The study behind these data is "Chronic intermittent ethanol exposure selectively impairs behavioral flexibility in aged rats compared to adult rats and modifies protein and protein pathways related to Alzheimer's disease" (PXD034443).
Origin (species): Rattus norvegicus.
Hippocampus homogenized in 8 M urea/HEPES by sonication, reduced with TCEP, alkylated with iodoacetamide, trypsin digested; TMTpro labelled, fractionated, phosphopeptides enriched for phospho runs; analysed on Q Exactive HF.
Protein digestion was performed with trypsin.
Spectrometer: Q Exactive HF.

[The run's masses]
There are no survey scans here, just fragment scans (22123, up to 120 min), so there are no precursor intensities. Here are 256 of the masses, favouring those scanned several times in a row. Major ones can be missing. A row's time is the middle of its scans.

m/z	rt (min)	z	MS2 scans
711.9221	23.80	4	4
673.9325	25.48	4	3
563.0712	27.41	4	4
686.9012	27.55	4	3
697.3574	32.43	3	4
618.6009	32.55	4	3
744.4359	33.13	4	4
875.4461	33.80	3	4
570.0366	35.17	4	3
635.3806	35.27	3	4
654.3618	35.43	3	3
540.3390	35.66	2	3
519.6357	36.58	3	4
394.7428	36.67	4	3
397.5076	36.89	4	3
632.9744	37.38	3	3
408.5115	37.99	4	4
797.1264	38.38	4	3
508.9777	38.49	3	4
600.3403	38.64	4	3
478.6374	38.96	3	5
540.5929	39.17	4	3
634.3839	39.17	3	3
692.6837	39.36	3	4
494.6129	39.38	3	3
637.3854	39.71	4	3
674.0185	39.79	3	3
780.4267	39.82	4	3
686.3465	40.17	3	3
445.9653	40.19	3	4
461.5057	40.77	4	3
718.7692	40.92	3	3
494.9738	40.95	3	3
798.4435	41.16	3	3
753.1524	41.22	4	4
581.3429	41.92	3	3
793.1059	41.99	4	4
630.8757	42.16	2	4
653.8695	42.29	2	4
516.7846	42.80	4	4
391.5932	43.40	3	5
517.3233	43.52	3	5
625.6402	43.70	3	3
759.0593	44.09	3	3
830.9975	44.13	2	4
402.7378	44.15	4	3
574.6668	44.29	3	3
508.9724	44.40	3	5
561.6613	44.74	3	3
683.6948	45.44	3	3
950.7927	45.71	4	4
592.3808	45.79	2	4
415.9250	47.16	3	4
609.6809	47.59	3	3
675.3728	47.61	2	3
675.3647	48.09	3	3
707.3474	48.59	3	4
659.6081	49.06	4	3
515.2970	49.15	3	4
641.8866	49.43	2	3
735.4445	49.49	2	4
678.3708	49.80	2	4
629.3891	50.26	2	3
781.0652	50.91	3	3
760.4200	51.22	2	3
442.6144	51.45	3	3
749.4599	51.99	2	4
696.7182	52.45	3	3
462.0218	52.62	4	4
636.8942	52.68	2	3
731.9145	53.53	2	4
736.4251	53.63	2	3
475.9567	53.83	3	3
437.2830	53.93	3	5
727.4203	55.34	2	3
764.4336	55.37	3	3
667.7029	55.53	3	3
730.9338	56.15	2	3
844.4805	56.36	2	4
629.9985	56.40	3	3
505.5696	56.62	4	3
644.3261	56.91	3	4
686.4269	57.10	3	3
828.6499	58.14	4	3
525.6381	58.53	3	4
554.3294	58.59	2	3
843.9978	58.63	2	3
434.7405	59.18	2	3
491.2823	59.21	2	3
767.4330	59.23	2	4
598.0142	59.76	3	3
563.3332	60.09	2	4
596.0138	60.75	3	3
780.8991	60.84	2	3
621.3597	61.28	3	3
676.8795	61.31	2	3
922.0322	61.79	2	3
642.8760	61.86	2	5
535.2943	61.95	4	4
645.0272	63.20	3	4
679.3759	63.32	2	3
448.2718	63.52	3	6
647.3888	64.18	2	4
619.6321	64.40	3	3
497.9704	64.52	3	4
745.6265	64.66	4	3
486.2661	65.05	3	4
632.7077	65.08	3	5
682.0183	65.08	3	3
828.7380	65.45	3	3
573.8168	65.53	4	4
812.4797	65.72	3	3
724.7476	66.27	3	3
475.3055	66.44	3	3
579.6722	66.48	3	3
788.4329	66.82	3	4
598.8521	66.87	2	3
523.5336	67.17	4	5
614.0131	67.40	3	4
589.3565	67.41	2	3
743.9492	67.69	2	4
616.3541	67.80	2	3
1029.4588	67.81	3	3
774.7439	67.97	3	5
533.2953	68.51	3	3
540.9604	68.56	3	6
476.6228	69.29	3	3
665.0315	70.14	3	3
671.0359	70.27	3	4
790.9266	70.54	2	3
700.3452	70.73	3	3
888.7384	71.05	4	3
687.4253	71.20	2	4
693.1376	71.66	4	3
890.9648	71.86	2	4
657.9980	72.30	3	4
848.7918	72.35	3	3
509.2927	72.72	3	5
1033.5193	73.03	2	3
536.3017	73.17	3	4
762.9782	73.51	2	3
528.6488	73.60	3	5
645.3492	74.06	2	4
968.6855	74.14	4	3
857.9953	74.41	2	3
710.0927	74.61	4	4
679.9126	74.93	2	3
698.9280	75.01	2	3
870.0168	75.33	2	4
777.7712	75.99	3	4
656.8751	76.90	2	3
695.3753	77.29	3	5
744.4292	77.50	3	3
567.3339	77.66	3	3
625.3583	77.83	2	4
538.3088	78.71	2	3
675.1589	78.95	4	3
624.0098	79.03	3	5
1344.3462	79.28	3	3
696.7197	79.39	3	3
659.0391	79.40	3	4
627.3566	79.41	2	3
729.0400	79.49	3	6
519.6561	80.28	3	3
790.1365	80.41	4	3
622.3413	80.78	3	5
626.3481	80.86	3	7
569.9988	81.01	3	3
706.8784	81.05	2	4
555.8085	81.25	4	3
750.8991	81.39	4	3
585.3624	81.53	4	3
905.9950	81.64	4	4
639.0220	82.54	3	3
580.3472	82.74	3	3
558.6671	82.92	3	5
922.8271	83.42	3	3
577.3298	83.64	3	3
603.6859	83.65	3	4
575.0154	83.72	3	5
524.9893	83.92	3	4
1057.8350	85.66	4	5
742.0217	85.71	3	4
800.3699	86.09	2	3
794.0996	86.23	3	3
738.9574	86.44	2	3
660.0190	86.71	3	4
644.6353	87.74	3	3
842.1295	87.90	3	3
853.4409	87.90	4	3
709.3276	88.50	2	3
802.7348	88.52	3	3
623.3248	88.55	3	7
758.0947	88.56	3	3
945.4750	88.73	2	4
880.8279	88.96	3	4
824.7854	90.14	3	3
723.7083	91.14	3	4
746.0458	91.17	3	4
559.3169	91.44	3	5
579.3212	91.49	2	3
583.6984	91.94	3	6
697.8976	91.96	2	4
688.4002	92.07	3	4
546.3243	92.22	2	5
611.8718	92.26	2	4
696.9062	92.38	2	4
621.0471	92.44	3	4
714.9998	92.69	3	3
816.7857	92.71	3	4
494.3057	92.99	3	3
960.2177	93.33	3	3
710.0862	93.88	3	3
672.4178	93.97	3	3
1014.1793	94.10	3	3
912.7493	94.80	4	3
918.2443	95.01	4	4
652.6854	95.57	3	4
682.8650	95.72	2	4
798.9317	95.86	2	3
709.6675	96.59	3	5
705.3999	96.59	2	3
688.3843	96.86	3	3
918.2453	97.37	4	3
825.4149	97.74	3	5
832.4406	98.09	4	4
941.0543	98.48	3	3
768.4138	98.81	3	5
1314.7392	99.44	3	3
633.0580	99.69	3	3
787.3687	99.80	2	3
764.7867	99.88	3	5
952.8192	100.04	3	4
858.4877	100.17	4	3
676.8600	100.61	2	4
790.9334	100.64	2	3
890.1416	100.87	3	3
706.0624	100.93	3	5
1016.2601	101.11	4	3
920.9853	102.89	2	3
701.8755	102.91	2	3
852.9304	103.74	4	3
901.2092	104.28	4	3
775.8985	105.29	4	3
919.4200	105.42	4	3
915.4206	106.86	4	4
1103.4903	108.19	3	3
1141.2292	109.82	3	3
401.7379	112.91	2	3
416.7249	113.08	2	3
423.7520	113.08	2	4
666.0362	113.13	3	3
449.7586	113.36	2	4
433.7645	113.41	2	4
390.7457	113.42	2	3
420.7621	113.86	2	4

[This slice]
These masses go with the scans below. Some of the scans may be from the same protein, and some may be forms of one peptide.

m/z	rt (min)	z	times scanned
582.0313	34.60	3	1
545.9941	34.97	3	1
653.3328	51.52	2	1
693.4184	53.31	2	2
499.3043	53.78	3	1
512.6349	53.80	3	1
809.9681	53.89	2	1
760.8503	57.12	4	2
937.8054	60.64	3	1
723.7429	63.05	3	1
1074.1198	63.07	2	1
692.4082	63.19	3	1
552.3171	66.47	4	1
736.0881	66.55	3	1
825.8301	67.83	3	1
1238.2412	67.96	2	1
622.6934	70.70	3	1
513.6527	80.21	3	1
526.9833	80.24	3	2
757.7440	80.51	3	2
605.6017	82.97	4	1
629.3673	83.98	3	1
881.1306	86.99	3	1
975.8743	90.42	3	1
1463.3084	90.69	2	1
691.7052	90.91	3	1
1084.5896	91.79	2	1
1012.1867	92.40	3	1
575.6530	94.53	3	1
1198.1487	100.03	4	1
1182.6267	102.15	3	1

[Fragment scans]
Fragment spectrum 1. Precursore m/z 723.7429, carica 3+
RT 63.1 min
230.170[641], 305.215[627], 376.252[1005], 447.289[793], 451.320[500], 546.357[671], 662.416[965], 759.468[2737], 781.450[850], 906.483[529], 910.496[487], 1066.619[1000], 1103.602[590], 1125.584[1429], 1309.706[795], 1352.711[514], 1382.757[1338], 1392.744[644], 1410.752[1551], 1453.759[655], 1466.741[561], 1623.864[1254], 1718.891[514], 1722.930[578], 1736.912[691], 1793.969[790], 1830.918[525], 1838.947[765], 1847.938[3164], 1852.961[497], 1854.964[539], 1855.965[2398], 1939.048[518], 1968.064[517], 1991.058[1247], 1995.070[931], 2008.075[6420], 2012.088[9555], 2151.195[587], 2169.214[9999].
Fragment assignments: 451.32: y1+ +K[TMTpro]; 662.42: y3+ +PN; 759.47: y4+ +P; 1352.71: y10+; 1453.76: y11+ +T; 1623.86: y13+ +GL; 1722.93: y14+ +V; 1793.97: y15+ +A; 376.25: b1+ +[TMTpro]-A; 447.29: b2+ +A; 546.36: b3+ +V; 1125.58: b9+; 1309.71: b11+ +IA; 1410.75: b12+ +T; 1718.89: b15+ +PPN; 1392.74: b12-H2O+; 1382.76: a12+; 2169.21: precursor+; 305.22: cleaved tag
Suggested sequence: [TMTpro]-AAVGLTGNDIATPPNK[TMTpro] with a sodium ion in place of a proton (+21.982 Da); the site is not settled (90%)
Source protein: Microtubule-associated protein 4 (Map4, Q5M7W5)

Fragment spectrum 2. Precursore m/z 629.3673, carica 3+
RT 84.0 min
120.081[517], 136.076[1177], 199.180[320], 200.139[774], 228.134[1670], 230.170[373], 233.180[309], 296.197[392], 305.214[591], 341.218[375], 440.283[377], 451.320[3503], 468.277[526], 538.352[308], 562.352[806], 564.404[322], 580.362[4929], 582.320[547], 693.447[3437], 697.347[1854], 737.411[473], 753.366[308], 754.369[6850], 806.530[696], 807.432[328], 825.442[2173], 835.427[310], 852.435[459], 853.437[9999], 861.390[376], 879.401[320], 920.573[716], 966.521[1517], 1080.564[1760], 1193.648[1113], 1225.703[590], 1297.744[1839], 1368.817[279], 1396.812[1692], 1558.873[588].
Fragment assignments: 451.32: y1+ +K[TMTpro]; 580.36: y2+ +E; 693.45: y3+ +L; 806.53: y4+ +L; 920.57: y5+ +N; 468.28: b1+ +[TMTpro]-Y; 582.32: b2+ +N; 697.35: b3+ +D; 754.37: b4+ +G; 853.44: b5+ +V; 966.52: b6+ +I; 1080.56: b7+ +N; 1193.65: b8+ +L; 562.35: y2-H2O+; 835.43: b5-H2O+; 440.28: a1+; 825.44: a5+; 200.14: IN-CO internal; 228.13: IN internal; 341.22: INL internal; 136.08: Y immonium; 305.21: cleaved tag
Suggested sequence: [TMTpro]-YNDGVINLLEK[TMTpro] (99%)
Source protein: Clathrin coat assembly protein AP180 (Snap91, Q05140)

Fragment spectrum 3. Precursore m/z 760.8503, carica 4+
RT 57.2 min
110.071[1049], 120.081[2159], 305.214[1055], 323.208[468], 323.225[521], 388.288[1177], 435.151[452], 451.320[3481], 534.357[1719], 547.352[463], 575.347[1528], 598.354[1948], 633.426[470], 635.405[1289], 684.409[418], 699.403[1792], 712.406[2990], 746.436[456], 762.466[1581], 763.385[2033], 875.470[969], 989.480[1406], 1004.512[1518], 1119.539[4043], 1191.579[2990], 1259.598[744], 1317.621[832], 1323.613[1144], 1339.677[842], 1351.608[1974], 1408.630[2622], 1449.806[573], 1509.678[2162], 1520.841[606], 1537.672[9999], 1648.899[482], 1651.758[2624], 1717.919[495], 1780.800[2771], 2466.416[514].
Fragment assignments: 451.32: y1+ +K[TMTpro]; 598.35: y2+ +M[Oxidation]; 699.40: y3+ +T; 575.35: b4+; 712.41: b5+ +H; 875.47: b6+ +Y; 1004.51: b7+ +E; 1119.54: b8+ +D; 534.36: y2-CH4SO+; 635.41: y3-CH4SO+; 547.35: a4+; 684.41: a5+; 435.15: FGDD internal; 110.07: H immonium; 120.08: F immonium; 305.21: cleaved tag
Suggested sequence: [TMTpro]-GGGVHYEDAC[Carbamidomethyl]GELEFGDDETM[Oxidation]K[TMTpro] (90%)
Source protein: Sodium/calcium exchanger 2 (Slc8a2, P48768)

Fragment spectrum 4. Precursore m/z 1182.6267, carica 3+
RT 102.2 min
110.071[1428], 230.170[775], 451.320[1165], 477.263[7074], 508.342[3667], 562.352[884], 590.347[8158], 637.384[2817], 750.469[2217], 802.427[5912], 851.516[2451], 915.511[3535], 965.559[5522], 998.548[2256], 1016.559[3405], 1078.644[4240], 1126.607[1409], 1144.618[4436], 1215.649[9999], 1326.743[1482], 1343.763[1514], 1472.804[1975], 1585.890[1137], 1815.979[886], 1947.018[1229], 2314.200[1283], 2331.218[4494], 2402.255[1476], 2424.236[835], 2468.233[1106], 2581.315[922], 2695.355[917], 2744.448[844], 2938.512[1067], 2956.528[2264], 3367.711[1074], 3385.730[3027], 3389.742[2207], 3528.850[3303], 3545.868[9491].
Fragment assignments: 451.32: y1+ +K[TMTpro]; 508.34: y2+ +G; 637.38: y3+ +E; 750.47: y4+ +L; 851.52: y5+ +T; 965.56: y6+ +N; 1078.64: y7+ +L; 1343.76: y9+ +QH; 1472.80: y10+ +E; 1585.89: y11+ +L; 1815.98: y13+ +ET; 1947.02: y14+ +M; 2331.22: y18+; 2402.26: y19+ +A; 2744.45: y22+ +LTQ; 2956.53: y24+ +PD; 477.26: b2+ +[TMTpro]-GD; 590.35: b3+ +I; 802.43: b5+ +PD; 915.51: b6+ +L; 1016.56: b7+ +T; 1144.62: b8+ +Q; 1215.65: b9+ +A; 2468.23: b20+; 2581.32: b21+ +L; 2695.36: b22+ +N; 1326.74: y9-NH3+; 2314.20: y18-NH3+; 2938.51: y24-H2O+; 998.55: b7-H2O+; 1126.61: b8-H2O+; 562.35: a3+; 3545.87: precursor+; 110.07: H immonium
Suggested sequence: [TMTpro]-GDIPDLTQAPSSLMETLEQHLNTLEGK[TMTpro] (99%)
Source protein: Clathrin coat assembly protein AP180 (Snap91, Q05140)

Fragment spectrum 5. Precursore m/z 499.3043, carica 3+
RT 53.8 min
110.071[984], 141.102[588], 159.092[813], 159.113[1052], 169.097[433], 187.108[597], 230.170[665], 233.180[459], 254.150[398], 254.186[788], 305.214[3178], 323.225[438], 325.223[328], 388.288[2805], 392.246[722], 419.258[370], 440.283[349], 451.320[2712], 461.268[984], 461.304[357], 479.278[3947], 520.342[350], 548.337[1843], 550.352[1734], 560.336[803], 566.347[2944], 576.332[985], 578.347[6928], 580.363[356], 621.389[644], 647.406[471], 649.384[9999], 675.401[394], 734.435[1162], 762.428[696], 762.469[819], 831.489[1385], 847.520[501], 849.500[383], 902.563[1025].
Fragment assignments: 451.32: y1+ +K[TMTpro]; 548.34: y2+ +D[Dehydrated]; 647.41: y3+ +V; 734.44: y4+ +S; 847.52: y5+ +L; 392.25: b1+ +[TMTpro]-S; 479.28: b2+ +S; 578.35: b3+ +V; 649.38: b4+ +A; 762.47: b5+ +L; 849.50: b6+ +S; 461.27: b2-H2O+; 560.34: b3-H2O+; 831.49: b6-H2O+; 550.35: a3+; 621.39: a4+; 159.11: SV-CO internal; 169.10: SV-H2O internal; 187.11: SV internal; 305.21: cleaved tag
Suggested sequence: [TMTpro]-SSVALSVD[Dehydrated]K[TMTpro] (80%) or other (20%)
Source protein: Microtubule-associated protein 4 (Map4, Q5M7W5), if the peptide is right

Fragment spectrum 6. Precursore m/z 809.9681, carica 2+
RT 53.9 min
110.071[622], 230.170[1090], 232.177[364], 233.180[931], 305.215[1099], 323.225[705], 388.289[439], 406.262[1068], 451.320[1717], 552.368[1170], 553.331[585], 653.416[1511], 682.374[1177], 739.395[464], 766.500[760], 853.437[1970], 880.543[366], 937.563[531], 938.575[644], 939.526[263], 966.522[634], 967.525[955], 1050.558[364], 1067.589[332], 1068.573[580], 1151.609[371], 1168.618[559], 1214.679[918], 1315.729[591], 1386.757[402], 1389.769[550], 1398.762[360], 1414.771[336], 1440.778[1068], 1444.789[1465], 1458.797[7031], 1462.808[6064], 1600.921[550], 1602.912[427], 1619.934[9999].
Fragment assignments: 451.32: y1+ +K[TMTpro]; 552.37: y2+ +T; 653.42: y3+ +T; 766.50: y4+ +L; 880.54: y5+ +N; 937.56: y6+ +G; 406.26: b1+ +[TMTpro]-T; 553.33: b2+ +F; 682.37: b3+ +E; 739.40: b4+ +G; 853.44: b5+ +N; 966.52: b6+ +L; 1168.62: b8+ +TT; 305.22: cleaved tag
Suggested sequence: [TMTpro]-TFEGNLTTK[TMTpro] (99%)
Source protein: Pre-mRNA-processing-splicing factor 8 (Prpf8, G3V6H2)

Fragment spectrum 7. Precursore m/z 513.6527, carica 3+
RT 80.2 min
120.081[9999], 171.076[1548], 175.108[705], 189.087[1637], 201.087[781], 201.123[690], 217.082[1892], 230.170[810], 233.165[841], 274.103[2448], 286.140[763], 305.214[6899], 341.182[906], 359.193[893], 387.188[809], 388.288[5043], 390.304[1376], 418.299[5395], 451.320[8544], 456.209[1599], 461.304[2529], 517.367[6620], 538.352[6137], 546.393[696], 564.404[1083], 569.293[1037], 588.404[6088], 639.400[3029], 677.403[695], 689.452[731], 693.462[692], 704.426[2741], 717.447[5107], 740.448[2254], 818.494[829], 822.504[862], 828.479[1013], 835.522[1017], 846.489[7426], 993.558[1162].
Fragment assignments: no assignments
Suggested sequence: no confident match

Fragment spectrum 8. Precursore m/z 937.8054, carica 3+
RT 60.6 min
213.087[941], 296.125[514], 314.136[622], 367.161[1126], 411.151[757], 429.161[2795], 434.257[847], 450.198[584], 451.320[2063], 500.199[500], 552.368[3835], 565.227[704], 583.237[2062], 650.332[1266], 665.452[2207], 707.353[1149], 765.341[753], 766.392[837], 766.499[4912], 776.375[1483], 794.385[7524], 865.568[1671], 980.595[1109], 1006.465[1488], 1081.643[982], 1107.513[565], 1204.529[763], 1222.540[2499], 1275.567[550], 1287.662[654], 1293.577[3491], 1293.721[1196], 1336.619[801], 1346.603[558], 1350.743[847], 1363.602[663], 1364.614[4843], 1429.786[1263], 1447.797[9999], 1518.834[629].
Fragment assignments: 451.32: y1+ +K[TMTpro]; 552.37: y2+ +T; 665.45: y3+ +L; 766.50: y4+ +T; 865.57: y5+ +V; 980.60: y6+ +D; 1081.64: y7+ +T; 1293.72: y9+ +PD; 1350.74: y10+ +G; 1447.80: y11+ +P; 1518.83: y12+ +A; 434.26: b1+ +[TMTpro]-E; 650.33: b3+ +SE; 707.35: b4+ +G; 794.39: b5+ +S; 1006.47: b7+ +PD; 1107.51: b8+ +T; 1222.54: b9+ +D; 1293.58: b10+ +A; 1364.61: b11+ +A; 1429.79: y11-H2O+; 776.38: b5-H2O+; 1204.53: b9-H2O+; 1275.57: b10-H2O+; 1346.60: b11-H2O+; 766.39: a5+; 1336.62: a11+; 213.09: PD internal; 296.13: PDT-H2O internal; 314.14: PDT internal; 367.16: PGPD internal; 429.16: PDTD internal; 500.20: PDTDA internal; 583.24: PGPDTD internal
Suggested sequence: [TMTpro]-ESEGSPDTDAAPGPDTDVTLTK[TMTpro] (99%)
Source protein: Microtubule-associated protein 4 (Map4, Q5M7W5)

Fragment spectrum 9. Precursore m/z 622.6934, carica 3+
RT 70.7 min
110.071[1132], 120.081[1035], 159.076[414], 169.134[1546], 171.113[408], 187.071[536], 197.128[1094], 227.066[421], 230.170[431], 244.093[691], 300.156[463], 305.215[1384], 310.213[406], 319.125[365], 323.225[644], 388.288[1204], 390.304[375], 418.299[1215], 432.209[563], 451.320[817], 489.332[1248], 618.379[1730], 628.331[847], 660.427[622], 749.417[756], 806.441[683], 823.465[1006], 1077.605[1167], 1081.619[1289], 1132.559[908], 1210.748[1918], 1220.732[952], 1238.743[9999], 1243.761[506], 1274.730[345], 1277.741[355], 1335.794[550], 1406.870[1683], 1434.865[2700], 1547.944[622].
Fragment assignments: 319.13: y3+ +GEN; 432.21: y4+ +L; 628.33: y6+ +PV; 418.30: b1+ +[TMTpro]-I; 489.33: b2+ +A; 618.38: b3+ +E; 749.42: b4+ +M; 806.44: b5+ +G; 1238.74: b6+ +K[TMTpro]; 1335.79: b7+ +P; 1434.87: b8+ +V; 1547.94: b9+ +L; 244.09: y2-H2O+; 1220.73: b6-H2O+; 390.30: a1+; 1210.75: a6+; 1406.87: a8+; 159.08: GE-CO internal; 169.13: PV-CO internal; 171.11: LG internal; 187.07: GE internal; 197.13: PV internal; 300.16: LGE internal; 310.21: PVL internal; 305.22: cleaved tag
Suggested sequence: [TMTpro]-IAEMGK[TMTpro]PVLGEN (99%)
Source protein: Sodium/calcium exchanger 2 (Slc8a2, P48768)

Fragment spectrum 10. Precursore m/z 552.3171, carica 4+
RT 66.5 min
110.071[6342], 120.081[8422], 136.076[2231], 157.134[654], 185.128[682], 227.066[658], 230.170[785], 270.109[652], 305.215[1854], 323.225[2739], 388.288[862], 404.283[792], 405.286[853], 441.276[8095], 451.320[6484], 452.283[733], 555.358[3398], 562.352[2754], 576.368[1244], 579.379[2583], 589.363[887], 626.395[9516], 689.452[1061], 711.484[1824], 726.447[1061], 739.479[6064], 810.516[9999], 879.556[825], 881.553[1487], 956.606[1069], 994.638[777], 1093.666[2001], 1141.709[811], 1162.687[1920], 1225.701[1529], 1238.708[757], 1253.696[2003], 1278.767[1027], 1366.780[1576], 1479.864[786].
Fragment assignments: 451.32: y1+ +K[TMTpro]; 579.38: y2+ +Q; 726.45: y3+ +F; 555.36: b2+ +[TMTpro]-HL; 626.40: b3+ +A; 739.48: b4+ +I; 810.52: b5+ +A; 881.55: b6+ +A; 441.28: b6++; 994.64: b7+ +L; 1238.71: b9+ +ED; 711.48: a4+; 157.13: LA-CO internal; 185.13: LA internal; 110.07: H immonium; 120.08: F immonium; 305.22: cleaved tag
Suggested sequence: [TMTpro]-HLAIAALEDQNFQK[TMTpro] (99%)
Source protein: Leucine rich repeat and Ig domain containing 3 (Lingo3, A0ABK0LAU1)

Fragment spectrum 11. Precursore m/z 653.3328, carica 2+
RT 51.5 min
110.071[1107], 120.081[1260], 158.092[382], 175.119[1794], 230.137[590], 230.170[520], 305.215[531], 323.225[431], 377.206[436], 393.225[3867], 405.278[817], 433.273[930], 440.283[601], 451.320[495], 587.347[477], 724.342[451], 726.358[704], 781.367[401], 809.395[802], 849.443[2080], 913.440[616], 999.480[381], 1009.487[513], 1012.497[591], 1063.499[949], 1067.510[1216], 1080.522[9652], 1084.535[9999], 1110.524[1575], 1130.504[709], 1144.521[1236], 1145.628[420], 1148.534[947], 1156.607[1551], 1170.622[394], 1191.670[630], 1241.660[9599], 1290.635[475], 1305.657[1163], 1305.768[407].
Fragment assignments: 175.12: y1+ +R; 393.23: y3+ +FA; 726.36: y6+ +AFD; 433.27: b1+ +[TMTpro]-Q; 913.44: b5+; 158.09: y1-NH3+; 809.40: y7-CH4SO+; 587.35: b3-CH4SO+; 849.44: b5-CH4SO+; 405.28: a1+; 1305.66: precursor+; 120.08: F immonium; 305.22: cleaved tag
Suggested sequence: [TMTpro]-QM[Oxidation]AFDFAR (99%)
Source protein: Clathrin coat assembly protein AP180 (Snap91, Q05140)

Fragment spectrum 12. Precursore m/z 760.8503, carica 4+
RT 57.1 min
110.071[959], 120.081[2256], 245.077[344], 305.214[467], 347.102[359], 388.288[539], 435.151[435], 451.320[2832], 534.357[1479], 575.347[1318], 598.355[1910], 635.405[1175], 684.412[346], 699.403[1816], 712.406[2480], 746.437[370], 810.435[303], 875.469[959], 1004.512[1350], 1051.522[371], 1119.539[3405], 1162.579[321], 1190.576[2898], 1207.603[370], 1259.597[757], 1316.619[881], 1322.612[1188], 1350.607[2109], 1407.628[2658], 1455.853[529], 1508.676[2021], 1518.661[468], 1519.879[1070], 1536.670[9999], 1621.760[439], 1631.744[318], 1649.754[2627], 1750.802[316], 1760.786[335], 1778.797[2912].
Same precursor as scan 3 and at about the same time. Recurring here: scan 3's b4+, b5+, b6+, b7+, b8+, y1+, y2+ and y3+.
Fragment assignments: 451.32: y1+ +K[TMTpro]; 598.36: y2+ +M[Oxidation]; 699.40: y3+ +T; 575.35: b4+; 712.41: b5+ +H; 875.47: b6+ +Y; 1004.51: b7+ +E; 1119.54: b8+ +D; 1190.58: b9+ +A; 1350.61: b10+ +C[Carbamidomethyl]; 1407.63: b11+ +G; 1536.67: b12+ +E; 1649.75: b13+ +L; 1778.80: b14+ +E; 534.36: y2-CH4SO+; 635.41: y3-CH4SO+; 810.44: y4-H2O+; 1051.52: y7-CH4SO+; 1518.66: b12-H2O+; 1631.74: b13-H2O+; 1760.79: b14-H2O+; 684.41: a5+; 1162.58: a9+; 1322.61: a10+; 1508.68: a12+; 1621.76: a13+; 1750.80: a14+; 245.08: ED internal; 347.10: DAC[Carbamidomethyl] internal; 435.15: FGDD internal; 110.07: H immonium; 120.08: F immonium; 305.21: cleaved tag
Suggested sequence: [TMTpro]-GGGVHYEDAC[Carbamidomethyl]GELEFGDDETM[Oxidation]K[TMTpro] (99%)
Source protein: Sodium/calcium exchanger 2 (Slc8a2, P48768)

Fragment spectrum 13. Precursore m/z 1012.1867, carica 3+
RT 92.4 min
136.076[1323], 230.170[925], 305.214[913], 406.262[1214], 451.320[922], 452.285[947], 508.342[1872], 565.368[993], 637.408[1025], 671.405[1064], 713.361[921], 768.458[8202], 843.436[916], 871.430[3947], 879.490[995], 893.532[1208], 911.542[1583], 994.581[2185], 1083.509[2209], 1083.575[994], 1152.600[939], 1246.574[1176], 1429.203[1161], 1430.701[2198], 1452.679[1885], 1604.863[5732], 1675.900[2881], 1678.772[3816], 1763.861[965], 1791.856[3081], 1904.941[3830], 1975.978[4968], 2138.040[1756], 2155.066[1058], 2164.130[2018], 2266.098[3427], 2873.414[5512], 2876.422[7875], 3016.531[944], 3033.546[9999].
Fragment assignments: 451.32: y1+ +K[TMTpro]; 508.34: y2+ +G; 671.41: y3+ +Y; 768.46: y4+ +P; 1604.86: y11+; 1675.90: y12+ +A; 2164.13: y16+; 406.26: b1+ +[TMTpro]-T; 713.36: b3+ +FC[Carbamidomethyl]; 871.43: b5+ +GT; 1083.51: b7+ +PD; 1246.57: b8+ +Y; 1430.70: b10+ +IA; 1678.77: b12+ +PE[Cation:Na]; 1791.86: b13+ +I; 1904.94: b14+ +I; 1975.98: b15+ +A; 879.49: y5-NH3+; 1152.60: y18-H2O++; 843.44: a5+; 1763.86: a13+; 136.08: Y immonium; 305.21: cleaved tag
Suggested sequence: [TMTpro]-TFC[Carbamidomethyl]GTPDYIAPEIIAYQPYGK[TMTpro] + a sodium ion in place of a proton (+21.982 Da) (site open) (90%)
Source protein: Protein kinase C gamma type (Prkcg, P63319) (or a close relative)

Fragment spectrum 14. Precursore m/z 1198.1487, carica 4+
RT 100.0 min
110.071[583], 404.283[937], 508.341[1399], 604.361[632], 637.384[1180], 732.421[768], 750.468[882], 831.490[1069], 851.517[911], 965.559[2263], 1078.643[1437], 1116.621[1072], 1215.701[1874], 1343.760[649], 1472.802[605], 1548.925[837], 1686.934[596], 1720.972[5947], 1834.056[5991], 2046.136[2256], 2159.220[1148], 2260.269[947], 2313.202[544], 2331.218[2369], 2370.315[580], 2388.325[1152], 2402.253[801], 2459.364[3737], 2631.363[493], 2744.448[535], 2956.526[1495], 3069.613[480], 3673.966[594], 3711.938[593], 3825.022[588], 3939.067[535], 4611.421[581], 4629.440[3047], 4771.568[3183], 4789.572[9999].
Against scan 4, this peptide measures about 1243.71 Da heavier. Recurring here: that scan's y6+, y7+, y9+, y10+, y18+, y19+, y22+ and y24+. Moved by the same mass: that scan's b2+ to 1720.97 (b11+ here), b3+ to 1834.06 (b12+ here), b5+ to 2046.14 (b14+ here), b6+ to 2159.22 (b15+ here), b7+ to 2260.27 (b16+ here).
Fragment assignments: 508.34: y2+ +GK[TMTpro]; 637.38: y3+ +E; 750.47: y4+ +L; 851.52: y5+ +T; 965.56: y6+ +N; 1078.64: y7+ +L; 1215.70: y8+ +H; 1343.76: y9+ +Q; 1472.80: y10+ +E; 1686.93: y12+ +TL; 2331.22: y18+; 2402.25: y19+ +A; 2631.36: y21+ +TQ; 2744.45: y22+ +L; 2956.53: y24+ +PD; 3069.61: y25+ +I; 3673.97: y28+ +K[TMTpro]GD; 404.28: b1+ +[TMTpro]-V; 604.36: b3+ +AE; 732.42: b4+ +Q; 831.49: b5+ +V; 1116.62: b8+ +GID; 1548.93: b9+ +K[TMTpro]; 1720.97: b11+ +GD; 1834.06: b12+ +I; 2046.14: b14+ +PD; 2159.22: b15+ +L; 2260.27: b16+ +T; 2388.33: b17+ +Q; 2459.36: b18+ +A; 3711.94: b29+; 3825.02: b30+ +L; 3939.07: b31+ +N; 2313.20: y18-H2O+; 2370.32: b17-H2O+; 4789.57: precursor+; 110.07: H immonium
Suggested sequence: [TMTpro]-VAEQVGIDK[TMTpro]GDIPDLTQAPSSLMETLEQHLNTLEGK[TMTpro] (99%)
Source protein: a variant or close relative of Clathrin coat assembly protein AP180 (Snap91, Q05140)

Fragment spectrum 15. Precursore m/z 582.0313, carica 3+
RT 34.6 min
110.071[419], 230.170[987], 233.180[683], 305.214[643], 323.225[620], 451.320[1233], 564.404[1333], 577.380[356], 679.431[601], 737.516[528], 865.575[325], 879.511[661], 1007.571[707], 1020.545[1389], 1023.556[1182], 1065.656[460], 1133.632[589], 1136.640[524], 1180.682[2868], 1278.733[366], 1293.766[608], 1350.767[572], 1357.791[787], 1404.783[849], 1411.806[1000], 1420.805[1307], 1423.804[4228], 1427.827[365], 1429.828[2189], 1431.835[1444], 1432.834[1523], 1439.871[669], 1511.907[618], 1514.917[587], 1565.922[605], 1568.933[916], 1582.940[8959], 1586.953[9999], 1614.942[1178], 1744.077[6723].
Fragment assignments: 451.32: y1+ +K[TMTpro]; 564.40: y2+ +I; 679.43: y3+ +D; 879.51: y5+ +AE; 1007.57: y6+ +Q; 737.52: b1+ +[TMTpro]-K[TMTpro]; 865.58: b2+ +Q; 1065.66: b4+ +AE; 1180.68: b5+ +D; 1293.77: b6+ +I; 1744.08: precursor+; 305.21: cleaved tag
Suggested sequence: [TMTpro]-K[TMTpro]QAEDIK[TMTpro] (99%)
Source protein: calcium/calmodulin-dependent protein kinase (Camk1d, A6JLY7)

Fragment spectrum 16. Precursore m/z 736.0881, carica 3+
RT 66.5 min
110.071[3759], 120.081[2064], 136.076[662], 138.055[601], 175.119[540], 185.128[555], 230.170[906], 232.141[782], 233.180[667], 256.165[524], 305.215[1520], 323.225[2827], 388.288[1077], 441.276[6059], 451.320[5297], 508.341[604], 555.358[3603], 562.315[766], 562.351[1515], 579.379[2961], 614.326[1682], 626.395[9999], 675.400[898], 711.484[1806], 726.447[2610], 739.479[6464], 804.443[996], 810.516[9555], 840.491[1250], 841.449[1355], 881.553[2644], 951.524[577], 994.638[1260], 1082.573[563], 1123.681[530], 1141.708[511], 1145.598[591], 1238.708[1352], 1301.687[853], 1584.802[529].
The same neutral mass as scan 10, at another charge and at about the same time. Recurring here: scan 10's b5+, b6+, b6++, b7+, b9+, y1+, y2+ and y3+.
Fragment assignments: 451.32: y1+ +K[TMTpro]; 579.38: y2+ +Q; 726.45: y3+ +F; 840.49: y4+ +N; 555.36: b2+ +[TMTpro]-HL; 626.40: b3+ +A; 739.48: b4+ +I; 810.52: b5+ +A; 881.55: b6+ +A; 441.28: b6++; 994.64: b7+ +L; 1123.68: b8+ +E; 1238.71: b9+ +D; 951.52: y5-NH3+; 711.48: a4+; 185.13: LA internal; 256.17: AIA internal; 110.07: H immonium; 120.08: F immonium; 305.22: cleaved tag
Suggested sequence: [TMTpro]-HLAIAALEDQNFQK[TMTpro] (99%)
Source protein: Leucine rich repeat and Ig domain containing 3 (Lingo3, A0ABK0LAU1)

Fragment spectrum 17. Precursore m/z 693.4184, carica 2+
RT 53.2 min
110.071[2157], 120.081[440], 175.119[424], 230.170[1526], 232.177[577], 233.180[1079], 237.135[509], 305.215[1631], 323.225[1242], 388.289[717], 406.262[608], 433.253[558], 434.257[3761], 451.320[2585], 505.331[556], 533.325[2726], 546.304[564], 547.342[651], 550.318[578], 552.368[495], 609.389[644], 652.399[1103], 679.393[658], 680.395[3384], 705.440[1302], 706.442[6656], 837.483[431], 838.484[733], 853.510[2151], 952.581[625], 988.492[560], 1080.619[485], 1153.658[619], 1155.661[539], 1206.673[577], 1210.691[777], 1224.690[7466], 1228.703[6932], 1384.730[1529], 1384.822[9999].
Fragment assignments: 451.32: y1+ +K[TMTpro]; 552.37: y2+ +T; 609.39: y3+ +G; 706.44: y4+ +P; 853.51: y5+ +F; 952.58: y6+ +V; 434.26: b1+ +[TMTpro]-E; 533.33: b2+ +V; 680.40: b3+ +F; 406.26: a1+; 505.33: a2+; 652.40: a3+; 120.08: F immonium; 305.22: cleaved tag
Suggested sequence: [TMTpro]-EVFPGTK[TMTpro] (99%)
Source protein: Acid sphingomyelinase-like phosphodiesterase (Smpdl3b, Q4V7D9)

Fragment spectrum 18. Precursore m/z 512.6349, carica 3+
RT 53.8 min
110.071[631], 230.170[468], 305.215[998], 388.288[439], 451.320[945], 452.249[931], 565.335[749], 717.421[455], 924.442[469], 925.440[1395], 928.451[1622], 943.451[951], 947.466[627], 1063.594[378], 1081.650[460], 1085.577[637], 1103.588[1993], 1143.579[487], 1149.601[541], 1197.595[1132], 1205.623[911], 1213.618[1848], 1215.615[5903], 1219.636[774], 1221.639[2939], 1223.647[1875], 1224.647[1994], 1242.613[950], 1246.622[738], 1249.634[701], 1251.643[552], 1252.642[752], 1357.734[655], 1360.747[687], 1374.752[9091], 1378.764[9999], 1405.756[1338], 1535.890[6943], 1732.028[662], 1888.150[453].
Fragment assignments: no assignments
Suggested sequence: no reliable match

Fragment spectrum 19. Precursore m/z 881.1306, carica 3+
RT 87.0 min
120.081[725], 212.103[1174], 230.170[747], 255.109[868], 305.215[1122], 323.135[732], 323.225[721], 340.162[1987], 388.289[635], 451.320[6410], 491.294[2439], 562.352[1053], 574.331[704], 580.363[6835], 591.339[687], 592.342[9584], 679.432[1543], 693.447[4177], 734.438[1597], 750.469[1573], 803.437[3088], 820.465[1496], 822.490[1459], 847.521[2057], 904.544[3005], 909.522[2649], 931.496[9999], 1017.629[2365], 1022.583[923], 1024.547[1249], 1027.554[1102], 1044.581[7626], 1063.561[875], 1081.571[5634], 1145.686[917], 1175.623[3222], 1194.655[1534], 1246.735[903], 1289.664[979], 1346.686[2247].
Fragment assignments: 451.32: y1+ +K[TMTpro]; 580.36: y2+ +E; 693.45: y3+ +L; 822.49: y4+ +E; 909.52: y5+ +S; 1024.55: y6+ +D; 1081.57: y7+ +G; 1194.66: y8+ +L; 491.29: b1+ +[TMTpro]-W; 592.34: b2+ +T; 803.44: b4+ +PN; 931.50: b5+ +Q; 1044.58: b6+ +L; 1175.62: b7+ +M; 1289.66: b8+ +N; 1346.69: b9+ +G; 562.35: y2-H2O+; 1063.56: y7-H2O+; 574.33: b2-H2O+; 1027.55: b6-NH3+; 212.10: PN internal; 340.16: PNQ internal; 305.22: cleaved tag
Suggested sequence: [TMTpro]-WTPNQLMNGTLGDSELEK[TMTpro] (99%)
Source protein: Small G protein signaling modulator 2 (Sgsm2, A0A0U1RS33)

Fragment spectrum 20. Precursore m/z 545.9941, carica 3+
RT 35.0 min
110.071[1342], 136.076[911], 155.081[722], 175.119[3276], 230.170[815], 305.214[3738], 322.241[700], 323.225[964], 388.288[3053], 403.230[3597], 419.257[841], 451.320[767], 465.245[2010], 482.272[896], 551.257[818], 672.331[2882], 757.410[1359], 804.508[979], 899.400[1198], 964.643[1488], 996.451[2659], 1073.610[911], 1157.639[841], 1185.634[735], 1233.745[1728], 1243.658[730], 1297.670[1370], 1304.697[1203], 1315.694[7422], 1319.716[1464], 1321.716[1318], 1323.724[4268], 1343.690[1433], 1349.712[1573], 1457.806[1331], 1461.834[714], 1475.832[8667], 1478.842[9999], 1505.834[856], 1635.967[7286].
Fragment assignments: 175.12: y1+ +R; 403.23: y3+ +VE; 672.33: y6+ +PGD; 419.26: b1+ +[TMTpro]-N; 964.64: b3+ +LK[TMTpro]; 1233.75: b6+ +PGD; 1635.97: precursor+; 305.21: cleaved tag
Suggested sequence: [TMTpro]-NLK[TMTpro]PGDVER (95%)
Source protein: Protein kinase C gamma type (Prkcg, P63319)

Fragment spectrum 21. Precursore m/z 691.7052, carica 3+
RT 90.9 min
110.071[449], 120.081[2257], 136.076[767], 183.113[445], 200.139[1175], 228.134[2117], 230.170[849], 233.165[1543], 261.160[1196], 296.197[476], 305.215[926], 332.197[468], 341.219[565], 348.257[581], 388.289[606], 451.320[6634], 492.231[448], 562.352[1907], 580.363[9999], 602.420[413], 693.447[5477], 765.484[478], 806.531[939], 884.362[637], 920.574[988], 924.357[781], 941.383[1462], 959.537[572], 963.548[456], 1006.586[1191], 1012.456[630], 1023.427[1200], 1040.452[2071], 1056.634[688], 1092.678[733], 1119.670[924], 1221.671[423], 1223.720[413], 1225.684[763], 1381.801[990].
Compared with scan 2, the neutral mass is about 187.01 Da heavier. Shared peaks include that scan's y1+, y2+, y3+, y4+ and y5+. Moved by the same mass: scan 2's b3+ to 884.36 (b7+ here), b4+ to 941.38 (b8+ here), b5+ to 1040.45 (b9+ here).
Fragment assignments: 451.32: y1+ +K[TMTpro]; 580.36: y2+ +E; 693.45: y3+ +L; 806.53: y4+ +L; 920.57: y5+ +N; 261.16: b2+ +LF; 332.20: b3+ +A; 492.23: b4+ +C[Carbamidomethyl]; 884.36: b7+ +YND; 941.38: b8+ +G; 1040.45: b9+ +V; 562.35: y2-H2O+; 924.36: b8-NH3+; 1023.43: b9-NH3+; 233.17: a2+; 1012.46: a9+; 200.14: IN-CO internal; 228.13: IN internal; 341.22: INL internal; 120.08: F immonium; 136.08: Y immonium; 305.22: cleaved tag
Suggested sequence: LFAC[Carbamidomethyl]YNDGVINLLEK[TMTpro] (99%)
Source protein: Clathrin coat assembly protein AP180 (Snap91, Q05140)

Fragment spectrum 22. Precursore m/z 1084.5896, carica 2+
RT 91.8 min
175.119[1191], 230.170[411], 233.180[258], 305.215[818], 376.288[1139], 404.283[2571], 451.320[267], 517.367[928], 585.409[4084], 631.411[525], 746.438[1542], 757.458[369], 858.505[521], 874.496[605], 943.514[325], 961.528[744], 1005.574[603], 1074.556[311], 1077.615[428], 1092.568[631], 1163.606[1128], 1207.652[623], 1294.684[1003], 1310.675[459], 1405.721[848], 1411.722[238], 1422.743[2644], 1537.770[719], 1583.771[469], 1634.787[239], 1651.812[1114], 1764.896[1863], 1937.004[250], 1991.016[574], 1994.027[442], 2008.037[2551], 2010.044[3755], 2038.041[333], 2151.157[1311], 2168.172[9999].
Fragment assignments: 175.12: y1+ +R; 585.41: y5+; 757.46: y7+ +GD; 858.51: y8+ +T; 1005.57: y9+ +F; 1207.65: y11+ +MA; 1294.68: y12+ +S; 1422.74: y13+ +Q; 1537.77: y14+ +D; 1651.81: y15+ +N; 1764.90: y16+ +L; 404.28: b1+ +[TMTpro]-V; 517.37: b2+ +L; 631.41: b3+ +N; 746.44: b4+ +D; 874.50: b5+ +Q; 961.53: b6+ +S; 1092.57: b7+ +M; 1163.61: b8+ +A; 1310.68: b9+ +F; 1411.72: b10+ +T; 1583.77: b12+ +GD; 1405.72: y13-NH3+; 1634.79: y15-NH3+; 943.51: b6-H2O+; 1074.56: b7-H2O+; 376.29: a1+; 2168.17: precursor+; 305.22: cleaved tag
Suggested sequence: [TMTpro]-VLNDQSMAFTGDALLIR (99%)
Source protein: Persulfide dioxygenase ETHE1, mitochondrial (Ethe1, A6J903)

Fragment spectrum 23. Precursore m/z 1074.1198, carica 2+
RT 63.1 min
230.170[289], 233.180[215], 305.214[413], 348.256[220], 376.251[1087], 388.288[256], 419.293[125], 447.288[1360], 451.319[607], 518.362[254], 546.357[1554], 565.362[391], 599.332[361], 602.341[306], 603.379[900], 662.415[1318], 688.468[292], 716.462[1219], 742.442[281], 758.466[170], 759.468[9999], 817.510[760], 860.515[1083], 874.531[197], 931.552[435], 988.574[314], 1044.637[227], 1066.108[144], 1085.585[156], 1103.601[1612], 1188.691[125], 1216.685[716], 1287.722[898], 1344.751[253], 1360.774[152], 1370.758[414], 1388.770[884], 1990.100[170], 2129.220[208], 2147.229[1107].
Against scan 1, the neutral mass is about 21.98 Da lighter. Shared peaks include scan 1's b1+, b2+, b3+, y1+, y3+ and y4+. Shifted by that mass: that scan's b9+ to 1103.60, b11+ to 1287.72, b12+ to 1388.77.
Fragment assignments: 451.32: y1+ +K[TMTpro]; 565.36: y2+ +N; 662.42: y3+ +P; 759.47: y4+ +P; 860.52: y5+ +T; 931.55: y6+ +A; 1044.64: y7+ +I; 376.25: b1+ +[TMTpro]-A; 447.29: b2+ +A; 546.36: b3+ +V; 603.38: b4+ +G; 716.46: b5+ +L; 817.51: b6+ +T; 874.53: b7+ +G; 988.57: b8+ +N; 1103.60: b9+ +D; 1216.69: b10+ +I; 1287.72: b11+ +A; 1388.77: b12+ +T; 742.44: y4-NH3+; 1085.59: b9-H2O+; 1370.76: b12-H2O+; 348.26: a1+; 419.29: a2+; 518.36: a3+; 688.47: a5+; 1188.69: a10+; 1360.77: a12+; 2147.23: precursor+; 305.21: cleaved tag
Suggested sequence: [TMTpro]-AAVGLTGNDIATPPNK[TMTpro] (99%)
Source protein: Microtubule-associated protein 4 (Map4, Q5M7W5)

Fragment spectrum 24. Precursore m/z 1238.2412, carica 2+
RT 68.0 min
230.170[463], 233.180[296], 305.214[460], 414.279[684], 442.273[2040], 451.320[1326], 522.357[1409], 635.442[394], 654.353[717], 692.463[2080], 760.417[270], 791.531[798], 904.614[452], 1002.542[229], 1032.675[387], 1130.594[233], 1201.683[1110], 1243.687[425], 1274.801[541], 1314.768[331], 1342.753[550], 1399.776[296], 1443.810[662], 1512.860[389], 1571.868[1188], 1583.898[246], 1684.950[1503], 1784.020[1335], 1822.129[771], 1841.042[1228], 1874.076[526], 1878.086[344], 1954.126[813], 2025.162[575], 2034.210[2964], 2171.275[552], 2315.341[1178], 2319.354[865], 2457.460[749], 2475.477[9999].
Fragment assignments: 451.32: y1+ +K[TMTpro]; 522.36: y2+ +A; 635.44: y3+ +I; 692.46: y4+ +G; 791.53: y5+ +V; 904.61: y6+ +L; 1032.68: y7+ +Q; 1274.80: y9+ +LE; 1822.13: y11+ +K[TMTpro]D; 2034.21: y13+ +PD; 442.27: b1+ +[TMTpro]-H; 654.35: b3+ +PD; 1201.68: b5+ +K[TMTpro]D; 1314.77: b6+ +L; 1443.81: b7+ +E; 1571.87: b8+ +Q; 1684.95: b9+ +L; 1784.02: b10+ +V; 1841.04: b11+ +G; 1954.13: b12+ +I; 2025.16: b13+ +A; 414.28: a1+; 2475.48: precursor+; 760.42: PDK[TMTpro]D internal; 1002.54: PDK[TMTpro]DLE internal; 305.21: cleaved tag
Suggested sequence: [TMTpro]-HPDK[TMTpro]DLEQLVGIAK[TMTpro] (99%)
Source protein: Sodium/calcium exchanger 2 (Slc8a2, P48768)

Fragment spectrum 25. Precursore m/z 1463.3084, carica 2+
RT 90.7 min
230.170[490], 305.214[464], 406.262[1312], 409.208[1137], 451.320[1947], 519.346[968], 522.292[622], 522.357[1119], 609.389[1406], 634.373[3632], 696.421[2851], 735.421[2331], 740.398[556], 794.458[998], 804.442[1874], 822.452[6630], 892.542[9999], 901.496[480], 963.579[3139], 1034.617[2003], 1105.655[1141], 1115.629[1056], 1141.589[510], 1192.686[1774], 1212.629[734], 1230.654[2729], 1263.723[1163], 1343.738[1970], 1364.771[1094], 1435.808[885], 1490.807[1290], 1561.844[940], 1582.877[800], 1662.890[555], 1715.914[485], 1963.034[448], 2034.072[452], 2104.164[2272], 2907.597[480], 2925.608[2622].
Fragment assignments: 451.32: y1+ +K[TMTpro]; 522.36: y2+ +A; 609.39: y3+ +S; 696.42: y4+ +S; 892.54: y6+ +PV; 963.58: y7+ +A; 1034.62: y8+ +A; 1105.66: y9+ +A; 1192.69: y10+ +S; 1263.72: y11+ +A; 1364.77: y12+ +T; 1435.81: y13+ +A; 1582.88: y14+ +F; 2104.16: y19+; 406.26: b1+ +[TMTpro]-T; 519.35: b2+ +I; 634.37: b3+ +D; 735.42: b4+ +T; 822.45: b5+ +S; 1115.63: b8+ +PPV; 1230.65: b9+ +D; 1343.74: b10+ +I; 1490.81: b11+ +F; 1561.84: b12+ +A; 1662.89: b13+ +T; 1963.03: b17+; 2034.07: b18+ +A; 804.44: b5-H2O+; 901.50: b6-H2O+; 1715.91: b14-H2O+; 794.46: a5+; 2925.61: precursor+; 409.21: PPVD internal; 522.29: PPVDI internal; 305.21: cleaved tag
Suggested sequence: [TMTpro]-TIDTSPPVDIFATASAAAPVSSAK[TMTpro] (99%)
Source protein: Clathrin coat assembly protein AP180 (Snap91, Q05140)

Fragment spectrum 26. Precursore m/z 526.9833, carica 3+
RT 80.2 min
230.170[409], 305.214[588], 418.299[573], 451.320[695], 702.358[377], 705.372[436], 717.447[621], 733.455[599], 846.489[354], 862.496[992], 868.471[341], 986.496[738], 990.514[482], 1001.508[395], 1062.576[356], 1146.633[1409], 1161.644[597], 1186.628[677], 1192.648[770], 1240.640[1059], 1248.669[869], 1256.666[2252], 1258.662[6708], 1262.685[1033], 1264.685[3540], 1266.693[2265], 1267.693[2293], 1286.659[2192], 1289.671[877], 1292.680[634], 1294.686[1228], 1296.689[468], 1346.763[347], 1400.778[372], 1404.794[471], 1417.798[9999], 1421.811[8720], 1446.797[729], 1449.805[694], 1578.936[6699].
Fragment assignments: 451.32: y1+ +K[TMTpro]; 862.50: y4+ +E[Cation:Na]FL; 1062.58: y6+ +AE; 1161.64: y7+ +V; 418.30: b1+ +[TMTpro]-I; 717.45: b4+ +VAE; 868.47: b5+ +E[Cation:Na]; 1578.94: precursor+; 305.21: cleaved tag
Suggested sequence: [TMTpro]-IVAEEFLK[TMTpro] + a sodium ion in place of a proton (+21.982 Da) (site open) (40%) or other (60%)
Source protein: Actin related protein 2/3 complex, subunit 4 (Arpc4, A0ABZ3NNN1), if the peptide is right

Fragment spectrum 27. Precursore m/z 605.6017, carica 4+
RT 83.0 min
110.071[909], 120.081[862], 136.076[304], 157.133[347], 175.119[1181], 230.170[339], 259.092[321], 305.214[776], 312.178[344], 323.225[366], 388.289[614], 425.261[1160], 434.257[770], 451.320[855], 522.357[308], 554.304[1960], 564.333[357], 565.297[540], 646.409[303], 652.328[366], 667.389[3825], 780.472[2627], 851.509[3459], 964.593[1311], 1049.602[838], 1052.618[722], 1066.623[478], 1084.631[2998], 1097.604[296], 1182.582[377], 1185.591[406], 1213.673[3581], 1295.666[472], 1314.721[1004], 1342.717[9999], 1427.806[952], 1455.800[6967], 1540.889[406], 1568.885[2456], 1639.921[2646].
Fragment assignments: 175.12: y1+ +R; 312.18: y2+ +H; 425.26: y3+ +L; 554.30: y4+ +E; 667.39: y5+ +L; 780.47: y6+ +I; 851.51: y7+ +A; 964.59: y8+ +L; 434.26: b1+ +[TMTpro]-E; 565.30: b2+ +M; 652.33: b3+ +S; 1084.63: b4+ +K[TMTpro]; 1213.67: b5+ +E; 1342.72: b6+ +E; 1455.80: b7+ +L; 1568.89: b8+ +L; 1639.92: b9+ +A; 1066.62: b4-H2O+; 1314.72: a6+; 1427.81: a7+; 1540.89: a8+; 259.09: EE internal; 110.07: H immonium; 305.21: cleaved tag
Suggested sequence: [TMTpro]-EMSK[TMTpro]EELLAILELHR (99%)
Source protein: Two pore calcium channel protein 1 (Tpcn1, Q9WTN5)

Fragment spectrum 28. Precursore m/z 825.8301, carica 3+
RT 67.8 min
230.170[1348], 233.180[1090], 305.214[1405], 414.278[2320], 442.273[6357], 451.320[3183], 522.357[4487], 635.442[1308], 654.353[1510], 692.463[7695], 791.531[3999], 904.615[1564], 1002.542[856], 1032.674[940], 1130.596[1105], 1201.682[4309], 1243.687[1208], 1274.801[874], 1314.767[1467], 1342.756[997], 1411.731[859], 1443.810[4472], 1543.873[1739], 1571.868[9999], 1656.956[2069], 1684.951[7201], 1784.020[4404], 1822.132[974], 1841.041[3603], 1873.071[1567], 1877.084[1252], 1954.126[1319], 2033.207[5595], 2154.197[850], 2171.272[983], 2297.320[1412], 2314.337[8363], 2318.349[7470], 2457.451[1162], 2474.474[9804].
Same neutral mass as scan 24, in a different charge state and at about the same time. The peaks in common include that scan's y2+, y3+, y4+, y5+, y6+, y7+, y9+ and y11+.
Fragment assignments: 451.32: y1+ +K[TMTpro]; 522.36: y2+ +A; 635.44: y3+ +I; 692.46: y4+ +G; 791.53: y5+ +V; 904.62: y6+ +L; 1032.67: y7+ +Q; 1274.80: y9+ +LE; 1822.13: y11+ +K[TMTpro]D; 442.27: b1+ +[TMTpro]-H; 654.35: b3+ +PD; 1201.68: b5+ +K[TMTpro]D; 1314.77: b6+ +L; 1443.81: b7+ +E; 1571.87: b8+ +Q; 1684.95: b9+ +L; 1784.02: b10+ +V; 1841.04: b11+ +G; 1954.13: b12+ +I; 414.28: a1+; 1543.87: a8+; 1656.96: a9+; 1002.54: PDK[TMTpro]DLE internal; 305.21: cleaved tag
Suggested sequence: [TMTpro]-HPDK[TMTpro]DLEQLVGIAK[TMTpro] (99%)
Source protein: Sodium/calcium exchanger 2 (Slc8a2, P48768)

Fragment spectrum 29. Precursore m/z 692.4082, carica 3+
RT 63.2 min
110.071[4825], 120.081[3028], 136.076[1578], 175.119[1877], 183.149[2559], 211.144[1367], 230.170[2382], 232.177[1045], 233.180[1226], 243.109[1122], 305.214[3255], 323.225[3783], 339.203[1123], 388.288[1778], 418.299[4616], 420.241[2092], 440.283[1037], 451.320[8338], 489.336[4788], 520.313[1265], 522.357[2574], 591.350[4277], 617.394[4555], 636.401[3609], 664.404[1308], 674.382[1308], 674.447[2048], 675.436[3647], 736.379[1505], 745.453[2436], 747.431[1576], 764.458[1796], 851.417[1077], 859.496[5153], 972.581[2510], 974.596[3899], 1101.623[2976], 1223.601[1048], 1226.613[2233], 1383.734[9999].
Fragment assignments: 451.32: y1+ +K[TMTpro]; 522.36: y2+ +A; 636.40: y3+ +N; 764.46: y4+ +Q; 974.60: y6+ +PL; 418.30: b1+ +[TMTpro]-L; 489.34: b2+ +A; 617.39: b3+ +Q; 745.45: b4+ +Q; 859.50: b5+ +N; 972.58: b6+ +L; 1101.62: b7+ +E; 747.43: y4-NH3+; 183.15: PL-CO internal; 211.14: PL internal; 243.11: QN internal; 339.20: PLQ internal; 305.21: cleaved tag
Suggested sequence: [TMTpro]-LAQQNLEPLQNAK[TMTpro] (99%)
Source protein: T-cell activation inhibitor, mitochondrial (Tcaim, P0DKR2)

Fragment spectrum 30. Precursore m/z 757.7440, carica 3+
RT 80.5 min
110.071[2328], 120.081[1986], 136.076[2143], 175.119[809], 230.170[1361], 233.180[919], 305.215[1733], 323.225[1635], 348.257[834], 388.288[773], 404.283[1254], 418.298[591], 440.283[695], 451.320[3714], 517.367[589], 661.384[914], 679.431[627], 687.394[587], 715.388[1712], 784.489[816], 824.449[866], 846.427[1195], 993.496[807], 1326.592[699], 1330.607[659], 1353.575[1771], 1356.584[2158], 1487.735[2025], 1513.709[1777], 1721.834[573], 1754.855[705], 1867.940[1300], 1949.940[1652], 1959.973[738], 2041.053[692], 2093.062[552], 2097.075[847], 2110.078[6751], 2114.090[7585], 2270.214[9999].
Fragment assignments: 451.32: y1+ +K[TMTpro]; 784.49: y4+ +YAV; 1754.86: y13+; 1867.94: y14+ +I; 404.28: b1+ +[TMTpro]-V; 517.37: b2+ +I; 1487.74: b11+; 1721.83: b13+ +YA; 136.08: Y immonium; 305.22: cleaved tag
Suggested sequence: [TMTpro]-VIGIEC[Carbamidomethyl]SSISDYAVK[TMTpro] with a sodium ion in place of a proton (+21.982 Da); the site is not settled (40%) or other (60%)
Source protein: Protein arginine N-methyltransferase 1 (Prmt1, Q63009), if the peptide is right

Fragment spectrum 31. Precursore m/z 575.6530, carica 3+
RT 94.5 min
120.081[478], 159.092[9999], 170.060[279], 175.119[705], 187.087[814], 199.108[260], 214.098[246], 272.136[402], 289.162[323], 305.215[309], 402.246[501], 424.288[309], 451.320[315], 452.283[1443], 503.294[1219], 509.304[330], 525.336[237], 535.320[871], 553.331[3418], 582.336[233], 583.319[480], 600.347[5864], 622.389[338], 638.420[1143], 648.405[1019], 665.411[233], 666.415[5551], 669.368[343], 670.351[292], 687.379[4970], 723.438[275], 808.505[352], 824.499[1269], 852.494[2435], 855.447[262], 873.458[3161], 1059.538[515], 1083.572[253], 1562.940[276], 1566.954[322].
Fragment assignments: 175.12: y1+ +R; 289.16: y2+ +N; 402.25: y3+ +I; 503.29: y4+ +T; 600.35: y5+ +P; 687.38: y6+ +S; 873.46: y7+ +W; 1059.54: y8+ +W; 452.28: b1+ +[TMTpro]-F; 553.33: b2+ +T; 666.42: b3+ +L; 852.49: b4+ +W; 272.14: y2-NH3+; 582.34: y5-H2O+; 583.32: y5-NH3+; 669.37: y6-H2O+; 670.35: y6-NH3+; 855.45: y7-H2O+; 535.32: b2-H2O+; 648.41: b3-H2O+; 424.29: a1+; 525.34: a2+; 638.42: a3+; 824.50: a4+; 199.11: PT internal; 120.08: F immonium; 159.09: W immonium; 305.22: cleaved tag
Suggested sequence: [TMTpro]-FTLWWSPTINR (99%)
Source protein: Pre-mRNA-processing-splicing factor 8 (Prpf8, G3V6H2)

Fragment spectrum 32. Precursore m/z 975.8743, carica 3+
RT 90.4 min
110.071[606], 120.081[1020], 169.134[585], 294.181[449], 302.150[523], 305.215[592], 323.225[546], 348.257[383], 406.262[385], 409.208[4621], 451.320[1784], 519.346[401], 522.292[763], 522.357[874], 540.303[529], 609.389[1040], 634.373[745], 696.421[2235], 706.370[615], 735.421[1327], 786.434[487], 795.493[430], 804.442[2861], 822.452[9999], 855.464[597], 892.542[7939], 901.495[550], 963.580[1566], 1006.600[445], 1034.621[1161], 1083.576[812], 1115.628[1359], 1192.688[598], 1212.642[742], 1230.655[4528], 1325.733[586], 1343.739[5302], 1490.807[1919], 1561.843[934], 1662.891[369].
Same neutral mass as scan 25, in a different charge state and at about the same time. Recurring here: scan 25's y1+, y2+, y3+, y4+, y6+, y7+, y8+ and y10+.
Fragment assignments: 451.32: y1+ +K[TMTpro]; 522.36: y2+ +A; 609.39: y3+ +S; 696.42: y4+ +S; 795.49: y5+ +V; 892.54: y6+ +P; 963.58: y7+ +A; 1034.62: y8+ +A; 1192.69: y10+ +SA; 406.26: b1+ +[TMTpro]-T; 519.35: b2+ +I; 634.37: b3+ +D; 735.42: b4+ +T; 822.45: b5+ +S; 1115.63: b8+ +PPV; 1230.66: b9+ +D; 1343.74: b10+ +I; 1490.81: b11+ +F; 1561.84: b12+ +A; 1662.89: b13+ +T; 804.44: b5-H2O+; 901.50: b6-H2O+; 1212.64: b9-H2O+; 1325.73: b10-H2O+; 294.18: PPV internal; 409.21: PPVD internal; 522.29: PPVDI internal; 120.08: F immonium; 305.22: cleaved tag
Suggested sequence: [TMTpro]-TIDTSPPVDIFATASAAAPVSSAK[TMTpro] (99%)
Source protein: Clathrin coat assembly protein AP180 (Snap91, Q05140)

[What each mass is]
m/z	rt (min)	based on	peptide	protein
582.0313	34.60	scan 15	[TMTpro]-K[TMTpro]QAEDIK[TMTpro]	Camk1d
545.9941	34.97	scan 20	[TMTpro]-NLK[TMTpro]PGDVER	Prkcg
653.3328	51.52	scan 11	[TMTpro]-QM[Oxidation]AFDFAR	Snap91
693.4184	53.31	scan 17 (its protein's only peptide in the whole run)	[TMTpro]-EVFPGTK[TMTpro]	Smpdl3b (rests on one peptide)
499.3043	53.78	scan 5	[TMTpro]-SSVALSVD[Dehydrated]K[TMTpro] (uncertain)	Map4, if the peptide is right
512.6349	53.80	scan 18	unknown	-
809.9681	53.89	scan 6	[TMTpro]-TFEGNLTTK[TMTpro]	Prpf8
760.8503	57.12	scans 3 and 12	[TMTpro]-GGGVHYEDAC[Carbamidomethyl]GELEFGDDETM[Oxidation]K[TMTpro]	Slc8a2
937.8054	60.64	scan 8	[TMTpro]-ESEGSPDTDAAPGPDTDVTLTK[TMTpro]	Map4
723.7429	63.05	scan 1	[TMTpro]-AAVGLTGNDIATPPNK[TMTpro] with a sodium ion in place of a proton (+21.982 Da); the site is not settled	Map4
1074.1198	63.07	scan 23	[TMTpro]-AAVGLTGNDIATPPNK[TMTpro]	Map4
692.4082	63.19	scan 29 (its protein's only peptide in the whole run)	[TMTpro]-LAQQNLEPLQNAK[TMTpro]	Tcaim (rests on one peptide)
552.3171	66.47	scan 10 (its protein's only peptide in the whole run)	[TMTpro]-HLAIAALEDQNFQK[TMTpro]	Lingo3 (rests on one peptide)
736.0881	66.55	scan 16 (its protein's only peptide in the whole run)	[TMTpro]-HLAIAALEDQNFQK[TMTpro]	Lingo3 (rests on one peptide)
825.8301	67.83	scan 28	[TMTpro]-HPDK[TMTpro]DLEQLVGIAK[TMTpro]	Slc8a2
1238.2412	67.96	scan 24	[TMTpro]-HPDK[TMTpro]DLEQLVGIAK[TMTpro]	Slc8a2
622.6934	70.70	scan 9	[TMTpro]-IAEMGK[TMTpro]PVLGEN	Slc8a2
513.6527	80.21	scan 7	unknown	-
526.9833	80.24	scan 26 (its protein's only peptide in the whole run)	[TMTpro]-IVAEEFLK[TMTpro] with a sodium ion in place of a proton (+21.982 Da) (unlocalised) (only a guess)	Arpc4, if the peptide is right (rests on one peptide)
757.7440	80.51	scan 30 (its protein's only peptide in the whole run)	[TMTpro]-VIGIEC[Carbamidomethyl]SSISDYAVK[TMTpro], carrying a sodium ion in place of a proton (+21.982 Da) at an undetermined site (only a guess)	Prmt1, if the peptide is right (rests on one peptide)
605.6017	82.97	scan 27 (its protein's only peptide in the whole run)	[TMTpro]-EMSK[TMTpro]EELLAILELHR	Tpcn1 (rests on one peptide)
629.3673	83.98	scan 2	[TMTpro]-YNDGVINLLEK[TMTpro]	Snap91
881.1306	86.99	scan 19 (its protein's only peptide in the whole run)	[TMTpro]-WTPNQLMNGTLGDSELEK[TMTpro]	Sgsm2 (rests on one peptide)
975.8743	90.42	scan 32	[TMTpro]-TIDTSPPVDIFATASAAAPVSSAK[TMTpro]	Snap91
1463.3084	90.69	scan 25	[TMTpro]-TIDTSPPVDIFATASAAAPVSSAK[TMTpro]	Snap91
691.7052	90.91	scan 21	LFAC[Carbamidomethyl]YNDGVINLLEK[TMTpro]	Snap91
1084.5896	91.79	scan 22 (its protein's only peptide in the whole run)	[TMTpro]-VLNDQSMAFTGDALLIR	Ethe1 (rests on one peptide)
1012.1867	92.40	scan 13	[TMTpro]-TFC[Carbamidomethyl]GTPDYIAPEIIAYQPYGK[TMTpro] + a sodium ion in place of a proton (+21.982 Da) (site open)	Prkcg (or a close relative)
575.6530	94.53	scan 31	[TMTpro]-FTLWWSPTINR	Prpf8
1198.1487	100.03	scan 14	[TMTpro]-VAEQVGIDK[TMTpro]GDIPDLTQAPSSLMETLEQHLNTLEGK[TMTpro]	a variant or close relative of Snap91
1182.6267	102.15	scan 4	[TMTpro]-GDIPDLTQAPSSLMETLEQHLNTLEGK[TMTpro]	Snap91

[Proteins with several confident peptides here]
- Scans 1, 8 and 23: 2 peptides of Microtubule-associated protein 4 (Map4, Q5M7W5). These scans cover residues 256-277 and 648-663 of its 1057 residues. Scan 5 may belong here too.
- Scans 2, 4, 11, 14, 21, 25 and 32: 6 peptides of Clathrin coat assembly protein AP180 (Snap91, Q05140) or of its close relatives.
- Scans 3, 9, 12, 24 and 28: 3 peptides of Sodium/calcium exchanger 2 (Slc8a2, P48768). These scans cover residues 326-339, 568-589 and 645-656 of its 921 residues.
- Scans 6 and 31: 2 peptides of Pre-mRNA-processing-splicing factor 8 (Prpf8, G3V6H2). These scans cover residues 1534-1544 and 1793-1801 of its 2335 residues.
- Scans 13 and 20: 2 peptides of Protein kinase C gamma type (Prkcg, P63319). These scans cover residues 230-238 and 514-534 of its 697 residues. 1 of the peptides could also come from a close relative.